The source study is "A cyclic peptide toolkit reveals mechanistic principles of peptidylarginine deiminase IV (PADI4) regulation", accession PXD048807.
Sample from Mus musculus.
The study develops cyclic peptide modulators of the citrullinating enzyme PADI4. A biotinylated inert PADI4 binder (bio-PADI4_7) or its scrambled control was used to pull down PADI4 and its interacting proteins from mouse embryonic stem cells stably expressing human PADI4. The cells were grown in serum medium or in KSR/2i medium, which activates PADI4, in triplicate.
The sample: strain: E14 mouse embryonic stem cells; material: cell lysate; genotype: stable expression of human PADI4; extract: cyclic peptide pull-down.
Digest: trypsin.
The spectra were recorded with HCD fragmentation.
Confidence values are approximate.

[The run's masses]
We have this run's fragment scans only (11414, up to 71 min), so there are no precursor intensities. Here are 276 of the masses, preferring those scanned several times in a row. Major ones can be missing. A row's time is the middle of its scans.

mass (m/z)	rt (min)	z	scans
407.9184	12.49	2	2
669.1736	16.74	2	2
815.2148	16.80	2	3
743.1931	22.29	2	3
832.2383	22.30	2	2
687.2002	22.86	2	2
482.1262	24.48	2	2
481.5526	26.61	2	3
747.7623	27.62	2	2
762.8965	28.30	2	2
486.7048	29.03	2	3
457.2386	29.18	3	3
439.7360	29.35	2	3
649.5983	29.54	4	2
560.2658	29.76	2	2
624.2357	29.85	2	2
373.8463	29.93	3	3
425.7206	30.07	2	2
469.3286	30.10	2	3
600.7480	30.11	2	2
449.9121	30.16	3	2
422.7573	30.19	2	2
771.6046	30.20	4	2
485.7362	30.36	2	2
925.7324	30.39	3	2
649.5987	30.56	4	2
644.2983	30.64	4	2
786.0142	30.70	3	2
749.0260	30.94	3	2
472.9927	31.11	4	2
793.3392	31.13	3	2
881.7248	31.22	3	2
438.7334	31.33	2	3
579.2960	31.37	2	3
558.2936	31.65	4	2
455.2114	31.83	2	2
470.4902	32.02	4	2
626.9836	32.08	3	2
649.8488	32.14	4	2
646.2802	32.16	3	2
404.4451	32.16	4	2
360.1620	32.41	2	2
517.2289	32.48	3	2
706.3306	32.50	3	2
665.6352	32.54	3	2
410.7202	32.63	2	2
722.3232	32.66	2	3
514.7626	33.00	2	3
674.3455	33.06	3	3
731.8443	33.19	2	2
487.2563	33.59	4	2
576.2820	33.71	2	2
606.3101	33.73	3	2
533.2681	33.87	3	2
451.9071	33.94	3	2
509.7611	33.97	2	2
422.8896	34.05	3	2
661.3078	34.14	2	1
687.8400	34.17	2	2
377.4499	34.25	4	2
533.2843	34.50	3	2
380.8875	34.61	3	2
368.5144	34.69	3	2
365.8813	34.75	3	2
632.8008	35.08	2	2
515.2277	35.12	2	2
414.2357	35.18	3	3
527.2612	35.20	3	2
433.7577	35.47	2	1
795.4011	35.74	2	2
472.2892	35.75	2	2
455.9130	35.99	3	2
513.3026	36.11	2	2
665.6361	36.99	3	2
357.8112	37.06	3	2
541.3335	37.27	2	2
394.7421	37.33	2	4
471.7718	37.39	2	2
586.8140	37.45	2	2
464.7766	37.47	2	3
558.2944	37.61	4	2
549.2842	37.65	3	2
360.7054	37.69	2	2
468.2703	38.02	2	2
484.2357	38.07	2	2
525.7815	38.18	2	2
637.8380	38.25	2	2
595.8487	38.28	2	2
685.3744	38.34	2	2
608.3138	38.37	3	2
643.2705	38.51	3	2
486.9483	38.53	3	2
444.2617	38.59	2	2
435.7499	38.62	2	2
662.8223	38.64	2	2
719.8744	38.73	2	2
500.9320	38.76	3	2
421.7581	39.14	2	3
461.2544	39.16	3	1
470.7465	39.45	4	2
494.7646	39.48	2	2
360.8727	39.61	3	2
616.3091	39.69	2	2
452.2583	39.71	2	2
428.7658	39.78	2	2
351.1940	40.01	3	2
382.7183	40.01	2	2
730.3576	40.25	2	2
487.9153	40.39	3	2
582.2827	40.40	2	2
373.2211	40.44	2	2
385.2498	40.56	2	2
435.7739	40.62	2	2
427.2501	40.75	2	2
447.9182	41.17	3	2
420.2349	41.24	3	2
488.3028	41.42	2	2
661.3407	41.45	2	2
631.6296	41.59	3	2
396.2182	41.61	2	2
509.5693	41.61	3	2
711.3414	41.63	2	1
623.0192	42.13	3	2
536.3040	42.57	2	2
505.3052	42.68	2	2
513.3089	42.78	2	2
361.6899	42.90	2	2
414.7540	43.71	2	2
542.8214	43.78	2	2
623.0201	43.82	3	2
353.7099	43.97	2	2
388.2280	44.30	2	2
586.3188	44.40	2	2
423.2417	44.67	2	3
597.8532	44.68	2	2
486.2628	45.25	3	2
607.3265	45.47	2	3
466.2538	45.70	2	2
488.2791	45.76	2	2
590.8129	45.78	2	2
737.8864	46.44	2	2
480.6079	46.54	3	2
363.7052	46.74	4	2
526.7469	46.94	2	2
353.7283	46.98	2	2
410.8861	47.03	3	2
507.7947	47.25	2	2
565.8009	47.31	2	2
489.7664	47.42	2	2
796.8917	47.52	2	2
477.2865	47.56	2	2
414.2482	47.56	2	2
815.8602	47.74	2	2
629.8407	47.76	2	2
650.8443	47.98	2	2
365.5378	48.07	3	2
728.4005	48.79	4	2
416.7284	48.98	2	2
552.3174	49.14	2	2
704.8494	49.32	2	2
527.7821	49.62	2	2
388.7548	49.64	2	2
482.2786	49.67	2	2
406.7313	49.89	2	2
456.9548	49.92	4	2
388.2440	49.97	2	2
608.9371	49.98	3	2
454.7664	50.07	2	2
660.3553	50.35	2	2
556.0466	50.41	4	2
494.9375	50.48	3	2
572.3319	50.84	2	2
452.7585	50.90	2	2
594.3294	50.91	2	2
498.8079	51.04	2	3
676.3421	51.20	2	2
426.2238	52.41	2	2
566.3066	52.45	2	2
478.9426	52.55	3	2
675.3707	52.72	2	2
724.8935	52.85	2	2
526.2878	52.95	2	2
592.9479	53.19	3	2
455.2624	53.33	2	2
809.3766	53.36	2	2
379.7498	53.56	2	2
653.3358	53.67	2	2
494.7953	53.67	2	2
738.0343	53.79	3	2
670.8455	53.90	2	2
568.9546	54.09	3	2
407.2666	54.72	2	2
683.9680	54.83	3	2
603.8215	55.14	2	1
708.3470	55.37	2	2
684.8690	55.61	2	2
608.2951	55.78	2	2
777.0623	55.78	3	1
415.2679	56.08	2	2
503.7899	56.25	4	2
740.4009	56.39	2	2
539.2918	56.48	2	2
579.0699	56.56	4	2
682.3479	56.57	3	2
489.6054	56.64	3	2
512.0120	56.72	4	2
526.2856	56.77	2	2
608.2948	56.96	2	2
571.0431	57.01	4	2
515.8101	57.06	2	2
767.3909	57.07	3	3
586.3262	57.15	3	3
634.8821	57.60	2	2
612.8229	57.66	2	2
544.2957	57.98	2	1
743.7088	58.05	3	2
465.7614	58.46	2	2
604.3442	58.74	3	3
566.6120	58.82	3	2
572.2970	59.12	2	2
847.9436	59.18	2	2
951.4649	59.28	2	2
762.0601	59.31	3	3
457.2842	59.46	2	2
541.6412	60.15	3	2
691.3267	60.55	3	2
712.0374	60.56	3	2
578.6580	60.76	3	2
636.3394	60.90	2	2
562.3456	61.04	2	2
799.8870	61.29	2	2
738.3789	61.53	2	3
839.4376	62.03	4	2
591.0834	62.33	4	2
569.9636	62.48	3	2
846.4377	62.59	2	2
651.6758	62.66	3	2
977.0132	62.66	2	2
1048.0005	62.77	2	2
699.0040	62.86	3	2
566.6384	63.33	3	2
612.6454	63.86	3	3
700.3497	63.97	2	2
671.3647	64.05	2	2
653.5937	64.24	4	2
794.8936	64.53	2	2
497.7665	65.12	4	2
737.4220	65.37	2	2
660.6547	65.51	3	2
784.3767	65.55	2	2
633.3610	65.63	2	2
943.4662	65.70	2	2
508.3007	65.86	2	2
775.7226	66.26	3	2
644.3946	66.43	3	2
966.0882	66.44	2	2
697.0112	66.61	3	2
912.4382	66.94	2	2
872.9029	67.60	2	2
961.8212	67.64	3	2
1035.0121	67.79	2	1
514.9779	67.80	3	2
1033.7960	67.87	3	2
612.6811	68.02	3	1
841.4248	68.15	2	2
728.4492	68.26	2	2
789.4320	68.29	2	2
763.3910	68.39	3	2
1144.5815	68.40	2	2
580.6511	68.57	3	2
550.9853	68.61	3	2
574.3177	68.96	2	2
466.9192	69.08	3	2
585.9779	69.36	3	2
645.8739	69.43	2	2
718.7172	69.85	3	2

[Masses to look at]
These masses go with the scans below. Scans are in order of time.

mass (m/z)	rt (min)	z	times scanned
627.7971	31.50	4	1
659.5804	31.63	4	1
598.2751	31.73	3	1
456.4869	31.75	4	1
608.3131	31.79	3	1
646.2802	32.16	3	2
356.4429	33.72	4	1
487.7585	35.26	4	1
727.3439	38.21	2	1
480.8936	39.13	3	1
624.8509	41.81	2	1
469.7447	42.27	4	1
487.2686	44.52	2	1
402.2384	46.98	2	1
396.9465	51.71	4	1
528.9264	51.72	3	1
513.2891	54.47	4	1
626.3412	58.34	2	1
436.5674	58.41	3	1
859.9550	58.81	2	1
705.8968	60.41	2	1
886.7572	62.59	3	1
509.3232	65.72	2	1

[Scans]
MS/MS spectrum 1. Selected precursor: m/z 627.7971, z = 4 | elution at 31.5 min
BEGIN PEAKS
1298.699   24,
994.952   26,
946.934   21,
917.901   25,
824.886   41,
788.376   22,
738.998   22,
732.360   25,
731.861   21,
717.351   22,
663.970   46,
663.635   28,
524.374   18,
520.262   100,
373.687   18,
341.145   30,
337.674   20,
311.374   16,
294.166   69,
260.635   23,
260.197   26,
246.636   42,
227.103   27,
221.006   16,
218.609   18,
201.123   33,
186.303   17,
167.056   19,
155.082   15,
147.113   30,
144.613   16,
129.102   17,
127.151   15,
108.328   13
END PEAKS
Fragment assignments:
| m/z | ion |
|---|---|
| 147.11 | y1 +K |
| 260.20 | y2 +L |
| 731.86 | y15++ |
| 824.89 | y17++ +GE |
| 994.95 | y21++ |
| 663.64 | y21+++ |
| 739.00 | y23+++ +PE |
| 294.17 | b2 +RH |
| 520.26 | b4 +PE |
| 260.64 | b4++ |
| 337.67 | b6++ +PG |
| 129.10 | y1-H2O |
| 201.12 | y4-NH3++ |
| 155.08 | int(PG) |
| 227.10 | int(PE) |
| 341.15 | int(PGAD) |
| 663.97 | y21+++ M+1 |
| 732.36 | y15++ M+1 |
Peptide: RHPEPGADGEGSRDDGPSSSVSALK
Confidence: 90%
Next best: -

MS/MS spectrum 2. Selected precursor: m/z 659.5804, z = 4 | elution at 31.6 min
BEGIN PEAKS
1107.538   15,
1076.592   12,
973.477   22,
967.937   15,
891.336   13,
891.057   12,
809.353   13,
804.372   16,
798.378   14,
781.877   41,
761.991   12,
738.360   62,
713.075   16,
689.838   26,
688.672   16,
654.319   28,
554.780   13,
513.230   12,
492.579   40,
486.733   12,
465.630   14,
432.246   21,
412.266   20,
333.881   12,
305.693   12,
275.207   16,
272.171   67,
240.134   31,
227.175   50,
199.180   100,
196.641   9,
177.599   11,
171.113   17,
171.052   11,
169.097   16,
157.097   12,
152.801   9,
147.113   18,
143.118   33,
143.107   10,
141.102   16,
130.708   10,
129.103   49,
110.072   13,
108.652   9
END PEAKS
Fragment assignments:
| m/z | ion |
|---|---|
| 147.11 | y1 +K |
| 275.21 | y2 +K |
| 412.27 | y3 +H |
| 432.25 | y8++ |
| 654.32 | y12++ |
| 689.84 | y13++ +A |
| 738.36 | y14++ +P |
| 492.58 | y14+++ |
| 781.88 | y15++ +S |
| 227.18 | b2 +LL |
| 973.48 | b9 |
| 129.10 | y1-H2O |
| 199.18 | a2 |
| 141.10 | int(PA-CO) |
| 169.10 | int(PA) |
| 240.13 | int(PAA) |
| 110.07 | immonium H |
Peptide: LLESEKGDTVSPAAEEDSGGHIHKK picked at isotope +1
Confidence: 90%
Next best: -

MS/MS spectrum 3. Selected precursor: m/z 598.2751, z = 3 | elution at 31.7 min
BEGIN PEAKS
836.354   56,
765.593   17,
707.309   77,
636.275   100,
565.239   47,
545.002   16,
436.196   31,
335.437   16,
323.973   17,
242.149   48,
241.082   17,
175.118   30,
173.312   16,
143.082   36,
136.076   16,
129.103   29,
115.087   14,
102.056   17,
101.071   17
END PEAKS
Fragment assignments:
| m/z | ion |
|---|---|
| 175.12 | y1 +R |
| 436.20 | y3 +TC(cam) |
| 565.24 | y4 +E |
| 636.28 | y5 +A |
| 707.31 | y6 +A |
| 836.35 | y7 +E |
| 143.08 | b2 +AA |
| 242.15 | b3 +V |
| 115.09 | a2 |
| 101.07 | immonium Q |
| 102.06 | immonium E |
Peptide: AAVATTQGEQEAAETC(cam)R
Confidence: 99%
Next best: -

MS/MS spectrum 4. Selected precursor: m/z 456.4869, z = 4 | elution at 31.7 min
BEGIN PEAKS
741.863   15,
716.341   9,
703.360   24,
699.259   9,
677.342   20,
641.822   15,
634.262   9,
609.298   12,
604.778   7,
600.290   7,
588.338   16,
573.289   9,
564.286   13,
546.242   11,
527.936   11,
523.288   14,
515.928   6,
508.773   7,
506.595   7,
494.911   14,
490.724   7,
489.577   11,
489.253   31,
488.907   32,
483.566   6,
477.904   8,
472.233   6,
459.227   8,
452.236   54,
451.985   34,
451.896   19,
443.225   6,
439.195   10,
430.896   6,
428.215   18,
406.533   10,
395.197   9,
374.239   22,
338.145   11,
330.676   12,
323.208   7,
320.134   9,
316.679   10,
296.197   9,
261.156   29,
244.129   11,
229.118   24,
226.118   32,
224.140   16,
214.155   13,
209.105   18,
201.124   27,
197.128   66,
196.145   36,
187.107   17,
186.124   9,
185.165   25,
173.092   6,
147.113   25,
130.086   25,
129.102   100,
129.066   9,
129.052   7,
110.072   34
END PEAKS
Fragment assignments:
| m/z | ion |
|---|---|
| 147.11 | y1 +K |
| 261.16 | y2 +N |
| 374.24 | y3 +L |
| 588.34 | y5 +VD |
| 703.36 | y6 +D |
| 508.77 | y9++ +QGK |
| 573.29 | y10++ +E |
| 641.82 | y11++ +H |
| 428.22 | y11+++ |
| 677.34 | y12++ +A |
| 451.90 | y12+++ |
| 741.86 | y13++ +E |
| 494.91 | y13+++ |
| 527.94 | y14+++ +V |
| 129.10 | y1-H2O |
| 130.09 | y1-NH3 |
| 244.13 | y2-NH3 |
| 564.29 | y10-H2O++ |
| 224.14 | b2-H2O |
| 323.21 | b3-H2O |
| 523.29 | b5-H2O |
| 330.68 | b6-H2O++ |
| 395.20 | b7-H2O++ |
| 459.23 | b8-H2O++ |
| 609.30 | b11-H2O++ |
| 716.34 | b13-H2O++ |
| 214.16 | a2 |
| 451.99 | precursor-H2O++++ |
| 452.24 | precursor-NH3++++ |
| 186.12 | int(GK) |
| 201.12 | int(VE-CO) |
| 209.11 | int(AH) |
| 229.12 | int(VE) |
| 320.13 | int(EAH-H2O) |
| 338.15 | int(EAH) |
| 443.23 | int(EQGK) |
| 110.07 | immonium H |
Peptide: QLVEAHEQGKDVDLNK
Confidence: 99%
Next best: -

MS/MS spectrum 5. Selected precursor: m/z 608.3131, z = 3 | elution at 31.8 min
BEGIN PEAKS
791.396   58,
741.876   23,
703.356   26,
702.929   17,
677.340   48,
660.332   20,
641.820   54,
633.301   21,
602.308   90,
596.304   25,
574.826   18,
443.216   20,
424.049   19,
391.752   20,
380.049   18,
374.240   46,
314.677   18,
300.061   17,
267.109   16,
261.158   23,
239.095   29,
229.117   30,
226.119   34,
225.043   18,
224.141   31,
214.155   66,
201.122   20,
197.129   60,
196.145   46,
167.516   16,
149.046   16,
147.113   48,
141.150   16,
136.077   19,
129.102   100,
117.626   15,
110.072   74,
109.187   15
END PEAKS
The same neutral mass as scan 4, at another charge and at about the same time. The peaks in common include that scan's y1, y2, y3, y6, y11++, y12++ and y13++.
Fragment assignments:
| m/z | ion |
|---|---|
| 147.11 | y1 +K |
| 261.16 | y2 +N |
| 374.24 | y3 +L |
| 703.36 | y6 +DVD |
| 641.82 | y11++ |
| 677.34 | y12++ +A |
| 741.88 | y13++ +E |
| 791.40 | y14++ +V |
| 129.10 | y1-H2O |
| 633.30 | y11-NH3++ |
| 224.14 | b2-H2O |
| 214.16 | a2 |
| 602.31 | precursor-H2O+++ |
| 201.12 | int(VE-CO) |
| 229.12 | int(VE) |
| 267.11 | int(HE) |
| 443.22 | int(DVDL) |
| 110.07 | immonium H |
Peptide: QLVEAHEQGKDVDLNK
Confidence: 99%
Next best: -

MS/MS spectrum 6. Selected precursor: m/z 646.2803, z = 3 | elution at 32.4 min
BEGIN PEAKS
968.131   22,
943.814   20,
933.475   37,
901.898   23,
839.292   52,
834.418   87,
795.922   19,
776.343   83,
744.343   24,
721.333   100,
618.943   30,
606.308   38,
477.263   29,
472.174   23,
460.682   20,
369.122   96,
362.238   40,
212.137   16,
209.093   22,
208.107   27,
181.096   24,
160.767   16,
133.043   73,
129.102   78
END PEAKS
Fragment assignments:
| m/z | ion |
|---|---|
| 362.24 | y3 +KSK |
| 477.26 | y4 +D |
| 606.31 | y5 +E |
| 721.33 | y6 +D |
| 834.42 | y7 +I |
| 776.34 | y14++ |
| 129.10 | y1-H2O |
| 744.34 | y14-CH4SO++ |
| 208.11 | b2-H2O |
| 209.09 | b2-NH3 |
| 369.12 | b3-NH3 |
| 839.29 | b8-H2O |
| 133.04 | immonium C(cam) |
Peptide: QPC(cam)PSDGDM(ox)VIDEDKSK
Confidence: 90%
Next best: -

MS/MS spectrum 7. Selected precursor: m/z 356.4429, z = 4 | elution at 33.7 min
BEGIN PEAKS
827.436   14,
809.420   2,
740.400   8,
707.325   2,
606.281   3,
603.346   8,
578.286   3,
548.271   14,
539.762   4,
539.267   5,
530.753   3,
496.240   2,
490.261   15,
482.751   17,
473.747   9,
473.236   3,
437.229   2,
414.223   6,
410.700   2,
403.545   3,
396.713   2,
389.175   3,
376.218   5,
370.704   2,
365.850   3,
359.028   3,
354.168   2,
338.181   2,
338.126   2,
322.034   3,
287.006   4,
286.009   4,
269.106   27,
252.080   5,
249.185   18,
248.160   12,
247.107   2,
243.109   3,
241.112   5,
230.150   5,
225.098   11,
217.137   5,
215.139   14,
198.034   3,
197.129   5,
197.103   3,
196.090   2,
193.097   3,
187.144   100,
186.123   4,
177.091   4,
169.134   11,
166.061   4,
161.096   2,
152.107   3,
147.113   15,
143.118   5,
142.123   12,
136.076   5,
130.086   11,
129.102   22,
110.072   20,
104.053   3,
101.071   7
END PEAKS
Fragment assignments:
| m/z | ion |
|---|---|
| 147.11 | y1 +K |
| 248.16 | y2 +T |
| 376.22 | y4 +GA |
| 490.26 | y5 +N |
| 603.35 | y6 +I |
| 740.40 | y7 +H |
| 370.70 | y7++ |
| 827.44 | y8 +S |
| 414.22 | y8++ |
| 482.75 | y9++ +H |
| 548.27 | y10++ +M |
| 365.85 | y10+++ |
| 403.55 | y11+++ +I |
| 437.23 | y12+++ +T |
| 215.14 | b2 +LT |
| 129.10 | y1-H2O |
| 130.09 | y1-NH3 |
| 230.15 | y2-H2O |
| 473.24 | y5-NH3 |
| 809.42 | y8-H2O |
| 473.75 | y9-H2O++ |
| 539.27 | y10-H2O++ |
| 539.76 | y10-NH3++ |
| 197.13 | b2-H2O |
| 187.14 | a2 |
| 197.10 | int(HS-CO) |
| 225.10 | int(HS) |
| 241.11 | int(MH-CO) |
| 243.11 | int(NGA) |
| 269.11 | int(MH) |
| 338.18 | int(SHI) |
| 104.05 | immonium M |
| 110.07 | immonium H |
Peptide: LTIMHSHINGATK
Confidence: 99%
Next best: -

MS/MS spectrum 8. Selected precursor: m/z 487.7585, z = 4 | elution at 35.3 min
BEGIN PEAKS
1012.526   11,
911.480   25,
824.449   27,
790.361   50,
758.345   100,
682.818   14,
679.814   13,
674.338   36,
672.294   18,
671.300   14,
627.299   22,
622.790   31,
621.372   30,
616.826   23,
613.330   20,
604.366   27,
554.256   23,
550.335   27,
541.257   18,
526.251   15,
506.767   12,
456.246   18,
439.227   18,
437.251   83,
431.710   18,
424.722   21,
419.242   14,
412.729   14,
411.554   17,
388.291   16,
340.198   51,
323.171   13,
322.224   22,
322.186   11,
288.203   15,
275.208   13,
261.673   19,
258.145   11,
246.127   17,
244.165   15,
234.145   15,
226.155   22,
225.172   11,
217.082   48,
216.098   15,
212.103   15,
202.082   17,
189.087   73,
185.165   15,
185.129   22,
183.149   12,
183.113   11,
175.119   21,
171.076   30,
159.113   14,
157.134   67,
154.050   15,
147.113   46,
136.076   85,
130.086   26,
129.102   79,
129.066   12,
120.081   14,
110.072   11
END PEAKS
Fragment assignments:
| m/z | ion |
|---|---|
| 147.11 | y1 +K |
| 275.21 | y2 +K |
| 388.29 | y3 +L |
| 604.37 | y5 +SE |
| 824.45 | y7 +GY |
| 412.73 | y7++ |
| 911.48 | y8 +S |
| 456.25 | y8++ |
| 1012.53 | y9 +T |
| 506.77 | y9++ |
| 226.16 | b2 +KP |
| 340.20 | b3 +N |
| 437.25 | b4 +P |
| 550.34 | b5 +L |
| 621.37 | b6 +A |
| 129.10 | y1-H2O |
| 130.09 | y1-NH3 |
| 322.19 | b3-H2O |
| 323.17 | b3-NH3 |
| 419.24 | b4-H2O |
| 136.08 | immonium Y |
Peptide: KPNPLANSNTSGYSELKK
Confidence: 99%
Next best: -

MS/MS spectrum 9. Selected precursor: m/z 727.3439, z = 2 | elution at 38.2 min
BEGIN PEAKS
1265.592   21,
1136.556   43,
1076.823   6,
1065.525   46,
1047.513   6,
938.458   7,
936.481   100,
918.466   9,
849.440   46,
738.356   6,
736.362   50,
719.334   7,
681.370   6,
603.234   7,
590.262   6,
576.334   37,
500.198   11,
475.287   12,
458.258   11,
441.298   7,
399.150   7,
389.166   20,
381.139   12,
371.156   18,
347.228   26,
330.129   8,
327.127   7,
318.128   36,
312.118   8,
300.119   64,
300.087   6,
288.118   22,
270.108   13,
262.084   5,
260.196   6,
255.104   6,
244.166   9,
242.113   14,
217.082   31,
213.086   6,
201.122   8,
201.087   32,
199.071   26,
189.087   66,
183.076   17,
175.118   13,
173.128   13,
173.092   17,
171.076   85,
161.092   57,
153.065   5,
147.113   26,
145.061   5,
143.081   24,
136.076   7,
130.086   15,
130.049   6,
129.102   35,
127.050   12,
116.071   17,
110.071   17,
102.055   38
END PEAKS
Fragment assignments:
| m/z | ion |
|---|---|
| 147.11 | y1 +K |
| 260.20 | y2 +L |
| 347.23 | y3 +S |
| 475.29 | y4 +Q |
| 576.33 | y5 +T |
| 736.36 | y6 +C(cam) |
| 849.44 | y7 +L |
| 936.48 | y8 +S |
| 1065.53 | y9 +E |
| 1136.56 | y10 +A |
| 1265.59 | y11 +E |
| 189.09 | b2 +TS |
| 318.13 | b3 +E |
| 389.17 | b4 +A |
| 129.10 | y1-H2O |
| 130.09 | y1-NH3 |
| 458.26 | y4-NH3 |
| 719.33 | y6-NH3 |
| 918.47 | y8-H2O |
| 1047.51 | y9-H2O |
| 171.08 | b2-H2O |
| 300.12 | b3-H2O |
| 371.16 | b4-H2O |
| 500.20 | b5-H2O |
| 161.09 | a2 |
| 173.09 | int(EA-CO) |
| 173.13 | int(SL-CO) |
| 183.08 | int(EA-H2O) |
| 199.07 | int(SE-H2O) |
| 201.09 | int(EA) |
| 201.12 | int(SL) |
| 217.08 | int(SE) |
| 262.08 | int(C(cam)T) |
| 270.11 | int(SEA-H2O) |
| 288.12 | int(SEA) |
| 312.12 | int(EAE-H2O) |
| 330.13 | int(EAE) |
| 102.06 | immonium E |
Peptide: TSEAESLC(cam)TQSLK
Confidence: 99%
Next best: -

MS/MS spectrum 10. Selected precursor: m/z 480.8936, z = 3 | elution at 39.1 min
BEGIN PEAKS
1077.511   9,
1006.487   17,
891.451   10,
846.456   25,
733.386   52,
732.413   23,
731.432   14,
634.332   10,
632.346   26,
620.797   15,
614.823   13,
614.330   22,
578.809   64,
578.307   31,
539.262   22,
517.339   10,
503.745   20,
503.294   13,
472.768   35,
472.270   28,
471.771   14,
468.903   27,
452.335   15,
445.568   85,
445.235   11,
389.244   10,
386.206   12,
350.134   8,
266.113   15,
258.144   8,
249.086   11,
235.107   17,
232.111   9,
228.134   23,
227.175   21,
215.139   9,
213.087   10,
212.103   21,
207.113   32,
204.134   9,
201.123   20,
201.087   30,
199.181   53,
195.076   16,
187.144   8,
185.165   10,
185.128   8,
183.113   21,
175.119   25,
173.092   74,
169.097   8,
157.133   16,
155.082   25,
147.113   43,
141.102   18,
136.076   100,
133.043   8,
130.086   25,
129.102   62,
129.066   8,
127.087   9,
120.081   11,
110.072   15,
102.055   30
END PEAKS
Fragment assignments:
| m/z | ion |
|---|---|
| 147.11 | y1 +K |
| 389.24 | y3 +LE |
| 517.34 | y4 +K |
| 731.43 | y6 +VD |
| 891.45 | y7 +C(cam) |
| 1006.49 | y8 +D |
| 503.75 | y8++ |
| 1077.51 | y9 +A |
| 539.26 | y9++ |
| 620.80 | y10++ +Y |
| 201.09 | b2 +AE |
| 129.10 | y1-H2O |
| 130.09 | y1-NH3 |
| 258.14 | y2-H2O |
| 173.09 | a2 |
| 350.13 | int(YAD) |
| 102.06 | immonium E |
| 133.04 | immonium C(cam) |
| 136.08 | immonium Y |
Peptide: AEYADC(cam)VDKLEK
Confidence: 99%
Next best: -

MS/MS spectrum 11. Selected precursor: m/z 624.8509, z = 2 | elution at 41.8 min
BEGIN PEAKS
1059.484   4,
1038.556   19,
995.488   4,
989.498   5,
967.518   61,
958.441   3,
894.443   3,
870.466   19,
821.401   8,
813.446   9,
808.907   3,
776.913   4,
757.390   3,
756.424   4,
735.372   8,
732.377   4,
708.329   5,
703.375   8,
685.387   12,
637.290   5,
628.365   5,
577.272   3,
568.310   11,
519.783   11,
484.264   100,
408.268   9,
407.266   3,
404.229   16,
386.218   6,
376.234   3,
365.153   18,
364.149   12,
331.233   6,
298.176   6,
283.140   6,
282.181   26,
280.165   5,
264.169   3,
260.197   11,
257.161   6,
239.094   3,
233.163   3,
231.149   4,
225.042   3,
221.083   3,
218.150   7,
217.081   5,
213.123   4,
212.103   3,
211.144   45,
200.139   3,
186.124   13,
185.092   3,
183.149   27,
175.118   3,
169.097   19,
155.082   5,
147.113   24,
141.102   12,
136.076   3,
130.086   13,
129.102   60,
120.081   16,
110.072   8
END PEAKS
Fragment assignments:
| m/z | ion |
|---|---|
| 147.11 | y1 +K |
| 260.20 | y2 +L |
| 331.23 | y3 +A |
| 628.37 | y6 +PAE |
| 685.39 | y7 +G |
| 756.42 | y8 +A |
| 813.45 | y9 +G |
| 870.47 | y10 +G |
| 967.52 | y11 +P |
| 484.26 | y11++ |
| 1038.56 | y12 +A |
| 519.78 | y12++ |
| 568.31 | y13++ +P |
| 211.14 | b2 +LP |
| 282.18 | b3 +A |
| 989.50 | b12 |
| 129.10 | y1-H2O |
| 130.09 | y1-NH3 |
| 264.17 | b3-H2O |
| 183.15 | a2 |
| 141.10 | int(PA-CO) |
| 155.08 | int(PG) |
| 169.10 | int(PA) |
| 212.10 | int(PGG) |
| 283.14 | int(APGG) |
Peptide: LPAPGGAGPAEALK
Confidence: 99%
Next best: -

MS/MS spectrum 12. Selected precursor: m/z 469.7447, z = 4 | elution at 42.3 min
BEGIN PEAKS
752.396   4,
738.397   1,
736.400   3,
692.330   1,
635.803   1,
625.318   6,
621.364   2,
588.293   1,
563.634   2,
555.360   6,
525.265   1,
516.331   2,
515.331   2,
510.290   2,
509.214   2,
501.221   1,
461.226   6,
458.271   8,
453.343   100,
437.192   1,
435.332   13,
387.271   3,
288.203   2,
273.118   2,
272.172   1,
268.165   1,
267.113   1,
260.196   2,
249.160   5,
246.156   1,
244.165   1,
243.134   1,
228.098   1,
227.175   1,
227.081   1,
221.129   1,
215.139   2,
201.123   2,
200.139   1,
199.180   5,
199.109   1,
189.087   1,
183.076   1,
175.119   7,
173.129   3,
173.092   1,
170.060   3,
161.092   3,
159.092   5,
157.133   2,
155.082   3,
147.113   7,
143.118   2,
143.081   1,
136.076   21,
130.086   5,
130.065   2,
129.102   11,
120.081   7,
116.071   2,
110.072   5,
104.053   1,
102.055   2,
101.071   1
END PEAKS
Fragment assignments:
| m/z | ion |
|---|---|
| 175.12 | y1 +R |
| 458.27 | y4 +PSV |
| 635.80 | y10++ |
| 588.29 | y14+++ |
| 227.18 | b2 +IL |
| 221.13 | y4-NH3++ |
| 199.18 | a2 |
| 102.06 | immonium E |
| 110.07 | immonium H |
| 136.08 | immonium Y |
Peptide: ILLEHYYKENDPSVR
Confidence: 90%
Next best: -

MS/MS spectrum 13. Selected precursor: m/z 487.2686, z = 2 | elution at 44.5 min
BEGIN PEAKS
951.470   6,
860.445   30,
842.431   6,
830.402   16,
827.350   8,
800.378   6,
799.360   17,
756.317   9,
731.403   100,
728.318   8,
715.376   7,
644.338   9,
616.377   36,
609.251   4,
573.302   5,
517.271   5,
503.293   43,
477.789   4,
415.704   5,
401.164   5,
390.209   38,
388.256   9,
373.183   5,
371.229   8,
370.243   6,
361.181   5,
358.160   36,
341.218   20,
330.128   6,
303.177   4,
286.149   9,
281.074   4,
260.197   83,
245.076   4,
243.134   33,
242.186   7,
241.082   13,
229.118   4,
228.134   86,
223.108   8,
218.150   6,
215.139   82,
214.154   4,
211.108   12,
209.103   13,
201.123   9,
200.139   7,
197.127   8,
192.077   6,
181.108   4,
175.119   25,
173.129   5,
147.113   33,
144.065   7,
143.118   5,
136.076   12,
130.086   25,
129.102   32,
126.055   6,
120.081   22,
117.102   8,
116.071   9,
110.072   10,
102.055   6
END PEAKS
Fragment assignments:
| m/z | ion |
|---|---|
| 175.12 | y1 +R |
| 303.18 | y2 +Q |
| 390.21 | y3 +S |
| 503.29 | y4 +L |
| 616.38 | y5 +L |
| 731.40 | y6 +D |
| 860.45 | y7 +E |
| 243.13 | b2 +LE |
| 358.16 | b3 +D |
| 286.15 | y2-NH3 |
| 373.18 | y3-NH3 |
| 842.43 | y7-H2O |
| 215.14 | a2 |
| 173.13 | int(LS-CO) |
| 201.12 | int(LS) |
| 229.12 | int(DL) |
| 245.08 | int(ED) |
| 102.06 | immonium E |
Peptide: LEDLLSQR
Confidence: 99%
Next best: -

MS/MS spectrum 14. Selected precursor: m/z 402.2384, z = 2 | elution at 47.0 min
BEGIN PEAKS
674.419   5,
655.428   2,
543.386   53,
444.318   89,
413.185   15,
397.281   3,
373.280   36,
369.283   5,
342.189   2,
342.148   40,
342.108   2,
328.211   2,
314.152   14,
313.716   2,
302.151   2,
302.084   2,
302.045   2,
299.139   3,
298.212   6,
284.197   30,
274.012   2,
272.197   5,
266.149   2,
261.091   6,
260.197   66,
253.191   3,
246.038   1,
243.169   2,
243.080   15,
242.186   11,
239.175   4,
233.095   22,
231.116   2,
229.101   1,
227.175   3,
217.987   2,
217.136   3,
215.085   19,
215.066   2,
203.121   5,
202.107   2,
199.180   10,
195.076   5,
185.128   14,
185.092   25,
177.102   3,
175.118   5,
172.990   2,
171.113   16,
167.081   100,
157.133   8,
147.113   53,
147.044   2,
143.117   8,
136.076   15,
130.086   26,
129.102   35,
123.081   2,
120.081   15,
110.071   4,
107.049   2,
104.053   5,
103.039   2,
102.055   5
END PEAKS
Fragment assignments:
| m/z | ion |
|---|---|
| 147.11 | y1 +K |
| 260.20 | y2 +L |
| 373.28 | y3 +L |
| 444.32 | y4 +A |
| 543.39 | y5 +V |
| 272.20 | y5++ |
| 261.09 | b2 +EM |
| 129.10 | y1-H2O |
| 130.09 | y1-NH3 |
| 242.19 | y2-H2O |
| 243.17 | y2-NH3 |
| 243.08 | b2-H2O |
| 342.15 | b3-H2O |
| 413.19 | b4-H2O |
| 102.06 | a1 |
| 233.10 | a2 |
| 143.12 | int(VA-CO) |
| 157.13 | int(AL-CO) |
| 171.11 | int(VA) |
| 185.13 | int(AL) |
| 199.18 | int(LL-CO) |
| 203.12 | int(MV-CO) |
| 227.18 | int(LL) |
| 231.12 | int(MV) |
| 284.20 | int(VAL) |
| 298.21 | int(ALL) |
| 302.15 | int(MVA) |
| 397.28 | int(VALL) |
| 104.05 | immonium M |
Peptide: EMVALLK
Confidence: 99%
Next best: -

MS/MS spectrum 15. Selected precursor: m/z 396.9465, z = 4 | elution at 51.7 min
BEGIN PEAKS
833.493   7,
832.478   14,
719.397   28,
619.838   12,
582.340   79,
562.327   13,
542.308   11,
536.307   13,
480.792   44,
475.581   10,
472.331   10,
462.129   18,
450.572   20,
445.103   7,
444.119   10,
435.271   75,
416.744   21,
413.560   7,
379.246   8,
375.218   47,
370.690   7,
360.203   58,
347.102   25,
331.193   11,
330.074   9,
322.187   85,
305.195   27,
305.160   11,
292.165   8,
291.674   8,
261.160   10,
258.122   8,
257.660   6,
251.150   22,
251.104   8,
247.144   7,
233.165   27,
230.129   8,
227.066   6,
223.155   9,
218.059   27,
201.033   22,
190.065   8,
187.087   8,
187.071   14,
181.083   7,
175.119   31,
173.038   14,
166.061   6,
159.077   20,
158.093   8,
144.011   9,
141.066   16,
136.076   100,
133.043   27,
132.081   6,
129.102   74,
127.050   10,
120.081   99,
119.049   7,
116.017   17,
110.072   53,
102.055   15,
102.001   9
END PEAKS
Fragment assignments:
| m/z | ion |
|---|---|
| 175.12 | y1 +R |
| 322.19 | y2 +F |
| 435.27 | y3 +I |
| 582.34 | y4 +F |
| 291.67 | y4++ |
| 719.40 | y5 +H |
| 360.20 | y5++ |
| 832.48 | y6 +L |
| 416.74 | y6++ |
| 480.79 | y7++ +K |
| 562.33 | y8++ +Y |
| 375.22 | y8+++ |
| 619.84 | y9++ +D |
| 413.56 | y9+++ |
| 475.58 | y11+++ +GE |
| 218.06 | b2 +C(cam)G |
| 347.10 | b3 +E |
| 462.13 | b4 +D |
| 158.09 | y1-NH3 |
| 305.16 | y2-NH3 |
| 444.12 | b4-H2O |
| 133.04 | a1 |
| 190.07 | a2 |
| 159.08 | int(GE-CO) |
| 187.07 | int(GE) |
| 223.16 | int(LH-CO) |
| 233.17 | int(FI-CO) |
| 251.15 | int(LH) |
| 261.16 | int(FI) |
| 292.17 | int(YK) |
| 379.25 | int(KLH) |
| 542.31 | int(YKLH) |
| 102.06 | immonium E |
| 110.07 | immonium H |
| 120.08 | immonium F |
| 136.08 | immonium Y |
Peptide: C(cam)GEDYKLHFIFR
Confidence: 99%
Next best: -

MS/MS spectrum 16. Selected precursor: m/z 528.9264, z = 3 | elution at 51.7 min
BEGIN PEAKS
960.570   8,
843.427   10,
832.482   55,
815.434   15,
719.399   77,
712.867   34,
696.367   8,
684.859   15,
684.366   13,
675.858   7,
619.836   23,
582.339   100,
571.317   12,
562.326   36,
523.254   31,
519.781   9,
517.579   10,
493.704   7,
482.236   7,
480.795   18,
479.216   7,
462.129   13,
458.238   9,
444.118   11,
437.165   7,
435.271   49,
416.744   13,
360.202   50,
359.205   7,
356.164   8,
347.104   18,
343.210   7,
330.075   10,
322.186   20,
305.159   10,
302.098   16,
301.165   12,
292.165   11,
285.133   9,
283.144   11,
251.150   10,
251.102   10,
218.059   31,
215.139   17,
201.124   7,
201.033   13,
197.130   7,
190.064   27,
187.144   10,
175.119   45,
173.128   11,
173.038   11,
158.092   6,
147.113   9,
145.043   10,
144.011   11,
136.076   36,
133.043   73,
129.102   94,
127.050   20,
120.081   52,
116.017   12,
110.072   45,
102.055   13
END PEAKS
The same neutral mass as scan 15, at another charge and at about the same time. Shared peaks include scan 15's y4, y5, y5++, y6, y6++, y7++, y8++ and y9++.
Fragment assignments:
| m/z | ion |
|---|---|
| 175.12 | y1 +R |
| 322.19 | y2 +F |
| 435.27 | y3 +I |
| 582.34 | y4 +F |
| 719.40 | y5 +H |
| 360.20 | y5++ |
| 832.48 | y6 +L |
| 416.74 | y6++ |
| 960.57 | y7 +K |
| 480.80 | y7++ |
| 562.33 | y8++ +Y |
| 619.84 | y9++ +D |
| 684.37 | y10++ +E |
| 712.87 | y11++ +G |
| 218.06 | b2 +C(cam)G |
| 347.10 | b3 +E |
| 462.13 | b4 +D |
| 158.09 | y1-NH3 |
| 305.16 | y2-NH3 |
| 444.12 | b4-H2O |
| 493.70 | b8-NH3++ |
| 133.04 | a1 |
| 190.06 | a2 |
| 523.25 | precursor-NH3+++ |
| 251.15 | int(LH) |
| 285.13 | int(HF) |
| 292.17 | int(YK) |
| 302.10 | int(GED) |
| 102.06 | immonium E |
| 110.07 | immonium H |
| 120.08 | immonium F |
| 136.08 | immonium Y |
Peptide: C(cam)GEDYKLHFIFR
Confidence: 99%
Next best: -

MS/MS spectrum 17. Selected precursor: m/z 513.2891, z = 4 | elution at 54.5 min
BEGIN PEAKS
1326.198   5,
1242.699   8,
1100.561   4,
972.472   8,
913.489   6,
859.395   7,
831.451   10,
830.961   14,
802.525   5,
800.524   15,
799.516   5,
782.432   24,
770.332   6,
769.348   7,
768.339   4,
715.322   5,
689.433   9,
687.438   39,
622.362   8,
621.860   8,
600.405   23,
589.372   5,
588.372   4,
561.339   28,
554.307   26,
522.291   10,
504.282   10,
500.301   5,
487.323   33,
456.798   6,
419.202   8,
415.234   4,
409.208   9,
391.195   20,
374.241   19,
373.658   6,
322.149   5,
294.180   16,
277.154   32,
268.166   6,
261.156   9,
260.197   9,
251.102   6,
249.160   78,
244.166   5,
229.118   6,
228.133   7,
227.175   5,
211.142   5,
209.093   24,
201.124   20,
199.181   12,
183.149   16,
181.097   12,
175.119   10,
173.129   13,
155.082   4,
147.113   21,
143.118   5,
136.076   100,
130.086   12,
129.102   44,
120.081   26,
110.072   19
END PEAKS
Fragment assignments:
| m/z | ion |
|---|---|
| 147.11 | y1 +K |
| 294.18 | y2 +F |
| 561.34 | y5 +PGL |
| 689.43 | y6 +K |
| 802.53 | y7 +I |
| 1242.70 | y11 |
| 621.86 | y11++ |
| 782.43 | y14++ +PSH |
| 830.96 | y15++ +P |
| 554.31 | y15+++ |
| 277.15 | b2 +IY |
| 129.10 | y1-H2O |
| 130.09 | y1-NH3 |
| 249.16 | a2 |
| 155.08 | int(PG) |
| 183.15 | int(LP-CO) |
| 199.18 | int(LI-CO) |
| 201.12 | int(DL-CO) |
| 211.14 | int(LP) |
| 227.18 | int(LI) |
| 229.12 | int(DL) |
| 268.17 | int(PGL) |
| 322.15 | int(PSH) |
| 415.23 | int(PGLF) |
| 419.20 | int(PPSH) |
| 110.07 | immonium H |
| 120.08 | immonium F |
| 136.08 | immonium Y |
| 622.36 | y11++ M+1 |
Peptide: IYLPPSHPDDLIKPGLFK
Confidence: 99%
Next best: -

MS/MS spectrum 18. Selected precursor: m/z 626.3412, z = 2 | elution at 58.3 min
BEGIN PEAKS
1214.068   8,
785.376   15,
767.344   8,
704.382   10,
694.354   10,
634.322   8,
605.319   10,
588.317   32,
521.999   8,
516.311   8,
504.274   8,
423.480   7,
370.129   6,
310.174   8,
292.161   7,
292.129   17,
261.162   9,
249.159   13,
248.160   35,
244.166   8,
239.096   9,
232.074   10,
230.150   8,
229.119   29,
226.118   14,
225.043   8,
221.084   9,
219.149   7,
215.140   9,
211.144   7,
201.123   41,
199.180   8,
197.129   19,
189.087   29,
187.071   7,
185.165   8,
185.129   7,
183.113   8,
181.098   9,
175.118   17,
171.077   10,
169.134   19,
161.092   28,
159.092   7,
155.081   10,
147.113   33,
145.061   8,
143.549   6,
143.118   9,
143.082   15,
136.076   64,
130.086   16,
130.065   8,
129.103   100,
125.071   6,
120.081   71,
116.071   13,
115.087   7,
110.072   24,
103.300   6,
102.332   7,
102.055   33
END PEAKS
Fragment assignments: none
Peptide: unidentified

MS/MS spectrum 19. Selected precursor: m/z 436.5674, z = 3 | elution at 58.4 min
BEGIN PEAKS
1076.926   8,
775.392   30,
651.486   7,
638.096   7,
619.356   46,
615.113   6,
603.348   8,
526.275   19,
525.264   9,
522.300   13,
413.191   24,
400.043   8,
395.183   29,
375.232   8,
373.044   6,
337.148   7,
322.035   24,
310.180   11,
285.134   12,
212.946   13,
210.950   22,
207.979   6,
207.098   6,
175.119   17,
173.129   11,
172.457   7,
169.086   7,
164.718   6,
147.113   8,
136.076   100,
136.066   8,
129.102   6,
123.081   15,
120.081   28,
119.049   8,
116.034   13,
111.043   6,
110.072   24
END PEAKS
Fragment assignments:
| m/z | ion |
|---|---|
| 175.12 | y1 +R |
| 375.23 | y3 +SL |
| 522.30 | y4 +F |
| 619.36 | y5 +P |
| 310.18 | y5++ |
| 285.13 | b2 +HF |
| 413.19 | b3 +Q |
| 207.10 | b3++ |
| 526.28 | b4 +I |
| 395.18 | b3-H2O |
| 110.07 | immonium H |
| 120.08 | immonium F |
| 136.08 | immonium Y |
Peptide: HFQIYPFSLR
Confidence: 99%
Next best: -

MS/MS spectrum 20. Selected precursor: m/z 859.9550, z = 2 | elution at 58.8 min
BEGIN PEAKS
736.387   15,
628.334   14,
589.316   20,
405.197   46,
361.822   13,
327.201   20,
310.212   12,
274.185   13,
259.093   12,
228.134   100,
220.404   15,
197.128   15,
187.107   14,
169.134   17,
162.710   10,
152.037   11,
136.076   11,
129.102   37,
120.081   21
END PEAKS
Fragment assignments:
| m/z | ion |
|---|---|
| 405.20 | y3 +KEE |
| 589.32 | y5 +AL |
| 736.39 | y6 +F |
| 228.13 | b2 +LN |
| 327.20 | b3 +V |
| 259.09 | y2-H2O |
| 187.11 | int(VS) |
| 120.08 | immonium F |
Peptide: LNVSQNDVLFALKEE
Confidence: 90%
Next best: -

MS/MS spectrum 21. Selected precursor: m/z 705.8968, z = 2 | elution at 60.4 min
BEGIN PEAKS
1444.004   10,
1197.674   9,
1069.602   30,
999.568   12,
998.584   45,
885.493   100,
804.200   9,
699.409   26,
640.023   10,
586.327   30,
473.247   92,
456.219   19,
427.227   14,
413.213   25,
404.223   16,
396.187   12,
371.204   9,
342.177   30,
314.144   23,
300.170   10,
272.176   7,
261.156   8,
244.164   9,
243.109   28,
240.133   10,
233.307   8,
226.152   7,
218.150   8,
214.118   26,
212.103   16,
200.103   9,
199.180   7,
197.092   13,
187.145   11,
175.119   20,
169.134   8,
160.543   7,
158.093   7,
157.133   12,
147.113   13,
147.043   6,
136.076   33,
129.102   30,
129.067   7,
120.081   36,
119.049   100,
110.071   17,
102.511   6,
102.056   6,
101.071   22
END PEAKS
Fragment assignments: none
Peptide: unidentified

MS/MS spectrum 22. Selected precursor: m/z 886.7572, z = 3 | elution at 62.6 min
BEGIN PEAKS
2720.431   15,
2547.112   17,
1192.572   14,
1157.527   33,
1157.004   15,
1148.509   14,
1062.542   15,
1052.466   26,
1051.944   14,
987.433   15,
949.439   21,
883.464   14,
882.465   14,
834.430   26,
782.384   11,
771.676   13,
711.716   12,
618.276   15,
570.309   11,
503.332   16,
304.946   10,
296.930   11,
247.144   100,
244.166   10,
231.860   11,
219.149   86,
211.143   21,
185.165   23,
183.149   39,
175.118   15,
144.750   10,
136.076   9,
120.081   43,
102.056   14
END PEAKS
Fragment assignments:
| m/z | ion |
|---|---|
| 175.12 | y1 +R |
| 503.33 | y4 +SKL |
| 834.43 | y7 +SED |
| 1062.54 | y9 +LD |
| 987.43 | y16++ |
| 1051.94 | y17++ +E |
| 247.14 | b2 +VF |
| 1148.51 | y19-NH3++ |
| 219.15 | a2 |
| 183.15 | int(PI-CO) |
| 211.14 | int(PI) |
| 618.28 | int(PIEDY) |
| 102.06 | immonium E |
| 120.08 | immonium F |
| 136.08 | immonium Y |
Peptide: VFVPIEDYFNNEELDSEDSKLR
Confidence: 90%
Next best: -

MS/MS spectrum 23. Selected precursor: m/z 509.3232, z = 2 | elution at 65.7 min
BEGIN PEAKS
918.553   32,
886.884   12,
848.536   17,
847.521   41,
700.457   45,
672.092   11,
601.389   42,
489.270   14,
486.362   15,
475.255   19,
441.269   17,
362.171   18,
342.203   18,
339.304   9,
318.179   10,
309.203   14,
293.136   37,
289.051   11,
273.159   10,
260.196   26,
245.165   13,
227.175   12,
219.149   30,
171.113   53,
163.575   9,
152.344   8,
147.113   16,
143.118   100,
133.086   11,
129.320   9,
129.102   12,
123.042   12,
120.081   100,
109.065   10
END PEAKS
Fragment assignments:
| m/z | ion |
|---|---|
| 147.11 | y1 +K |
| 260.20 | y2 +L |
| 486.36 | y4 +LL |
| 601.39 | y5 +D |
| 700.46 | y6 +V |
| 847.52 | y7 +F |
| 918.55 | y8 +A |
| 171.11 | b2 +VA |
| 318.18 | b3 +F |
| 129.10 | y1-H2O |
| 143.12 | a2 |
| 227.18 | int(LL) |
| 342.20 | int(DLL) |
| 362.17 | int(FVD) |
| 441.27 | int(VDLL) |
| 475.26 | int(FVDL) |
| 120.08 | immonium F |
Peptide: VAFVDLLLK
Confidence: 90%
Next best: -

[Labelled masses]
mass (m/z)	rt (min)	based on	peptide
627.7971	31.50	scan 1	RHPEPGADGEGSRDDGPSSSVSALK
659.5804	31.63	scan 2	LLESEKGDTVSPAAEEDSGGHIHKK picked at isotope +1
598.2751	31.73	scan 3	AAVATTQGEQEAAETC(cam)R
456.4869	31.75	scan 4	QLVEAHEQGKDVDLNK
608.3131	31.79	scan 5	QLVEAHEQGKDVDLNK
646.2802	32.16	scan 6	QPC(cam)PSDGDM(ox)VIDEDKSK
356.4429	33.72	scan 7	LTIMHSHINGATK
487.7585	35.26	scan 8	KPNPLANSNTSGYSELKK
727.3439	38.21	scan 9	TSEAESLC(cam)TQSLK
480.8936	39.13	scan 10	AEYADC(cam)VDKLEK
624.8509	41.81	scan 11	LPAPGGAGPAEALK
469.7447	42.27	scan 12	ILLEHYYKENDPSVR
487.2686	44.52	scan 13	LEDLLSQR
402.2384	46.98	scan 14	EMVALLK
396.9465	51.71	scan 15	C(cam)GEDYKLHFIFR
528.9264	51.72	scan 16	C(cam)GEDYKLHFIFR
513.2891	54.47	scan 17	IYLPPSHPDDLIKPGLFK
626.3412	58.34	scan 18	unassigned
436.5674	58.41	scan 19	HFQIYPFSLR
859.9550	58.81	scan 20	LNVSQNDVLFALKEE
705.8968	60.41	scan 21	unassigned
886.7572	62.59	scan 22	VFVPIEDYFNNEELDSEDSKLR
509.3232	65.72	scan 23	VAFVDLLLK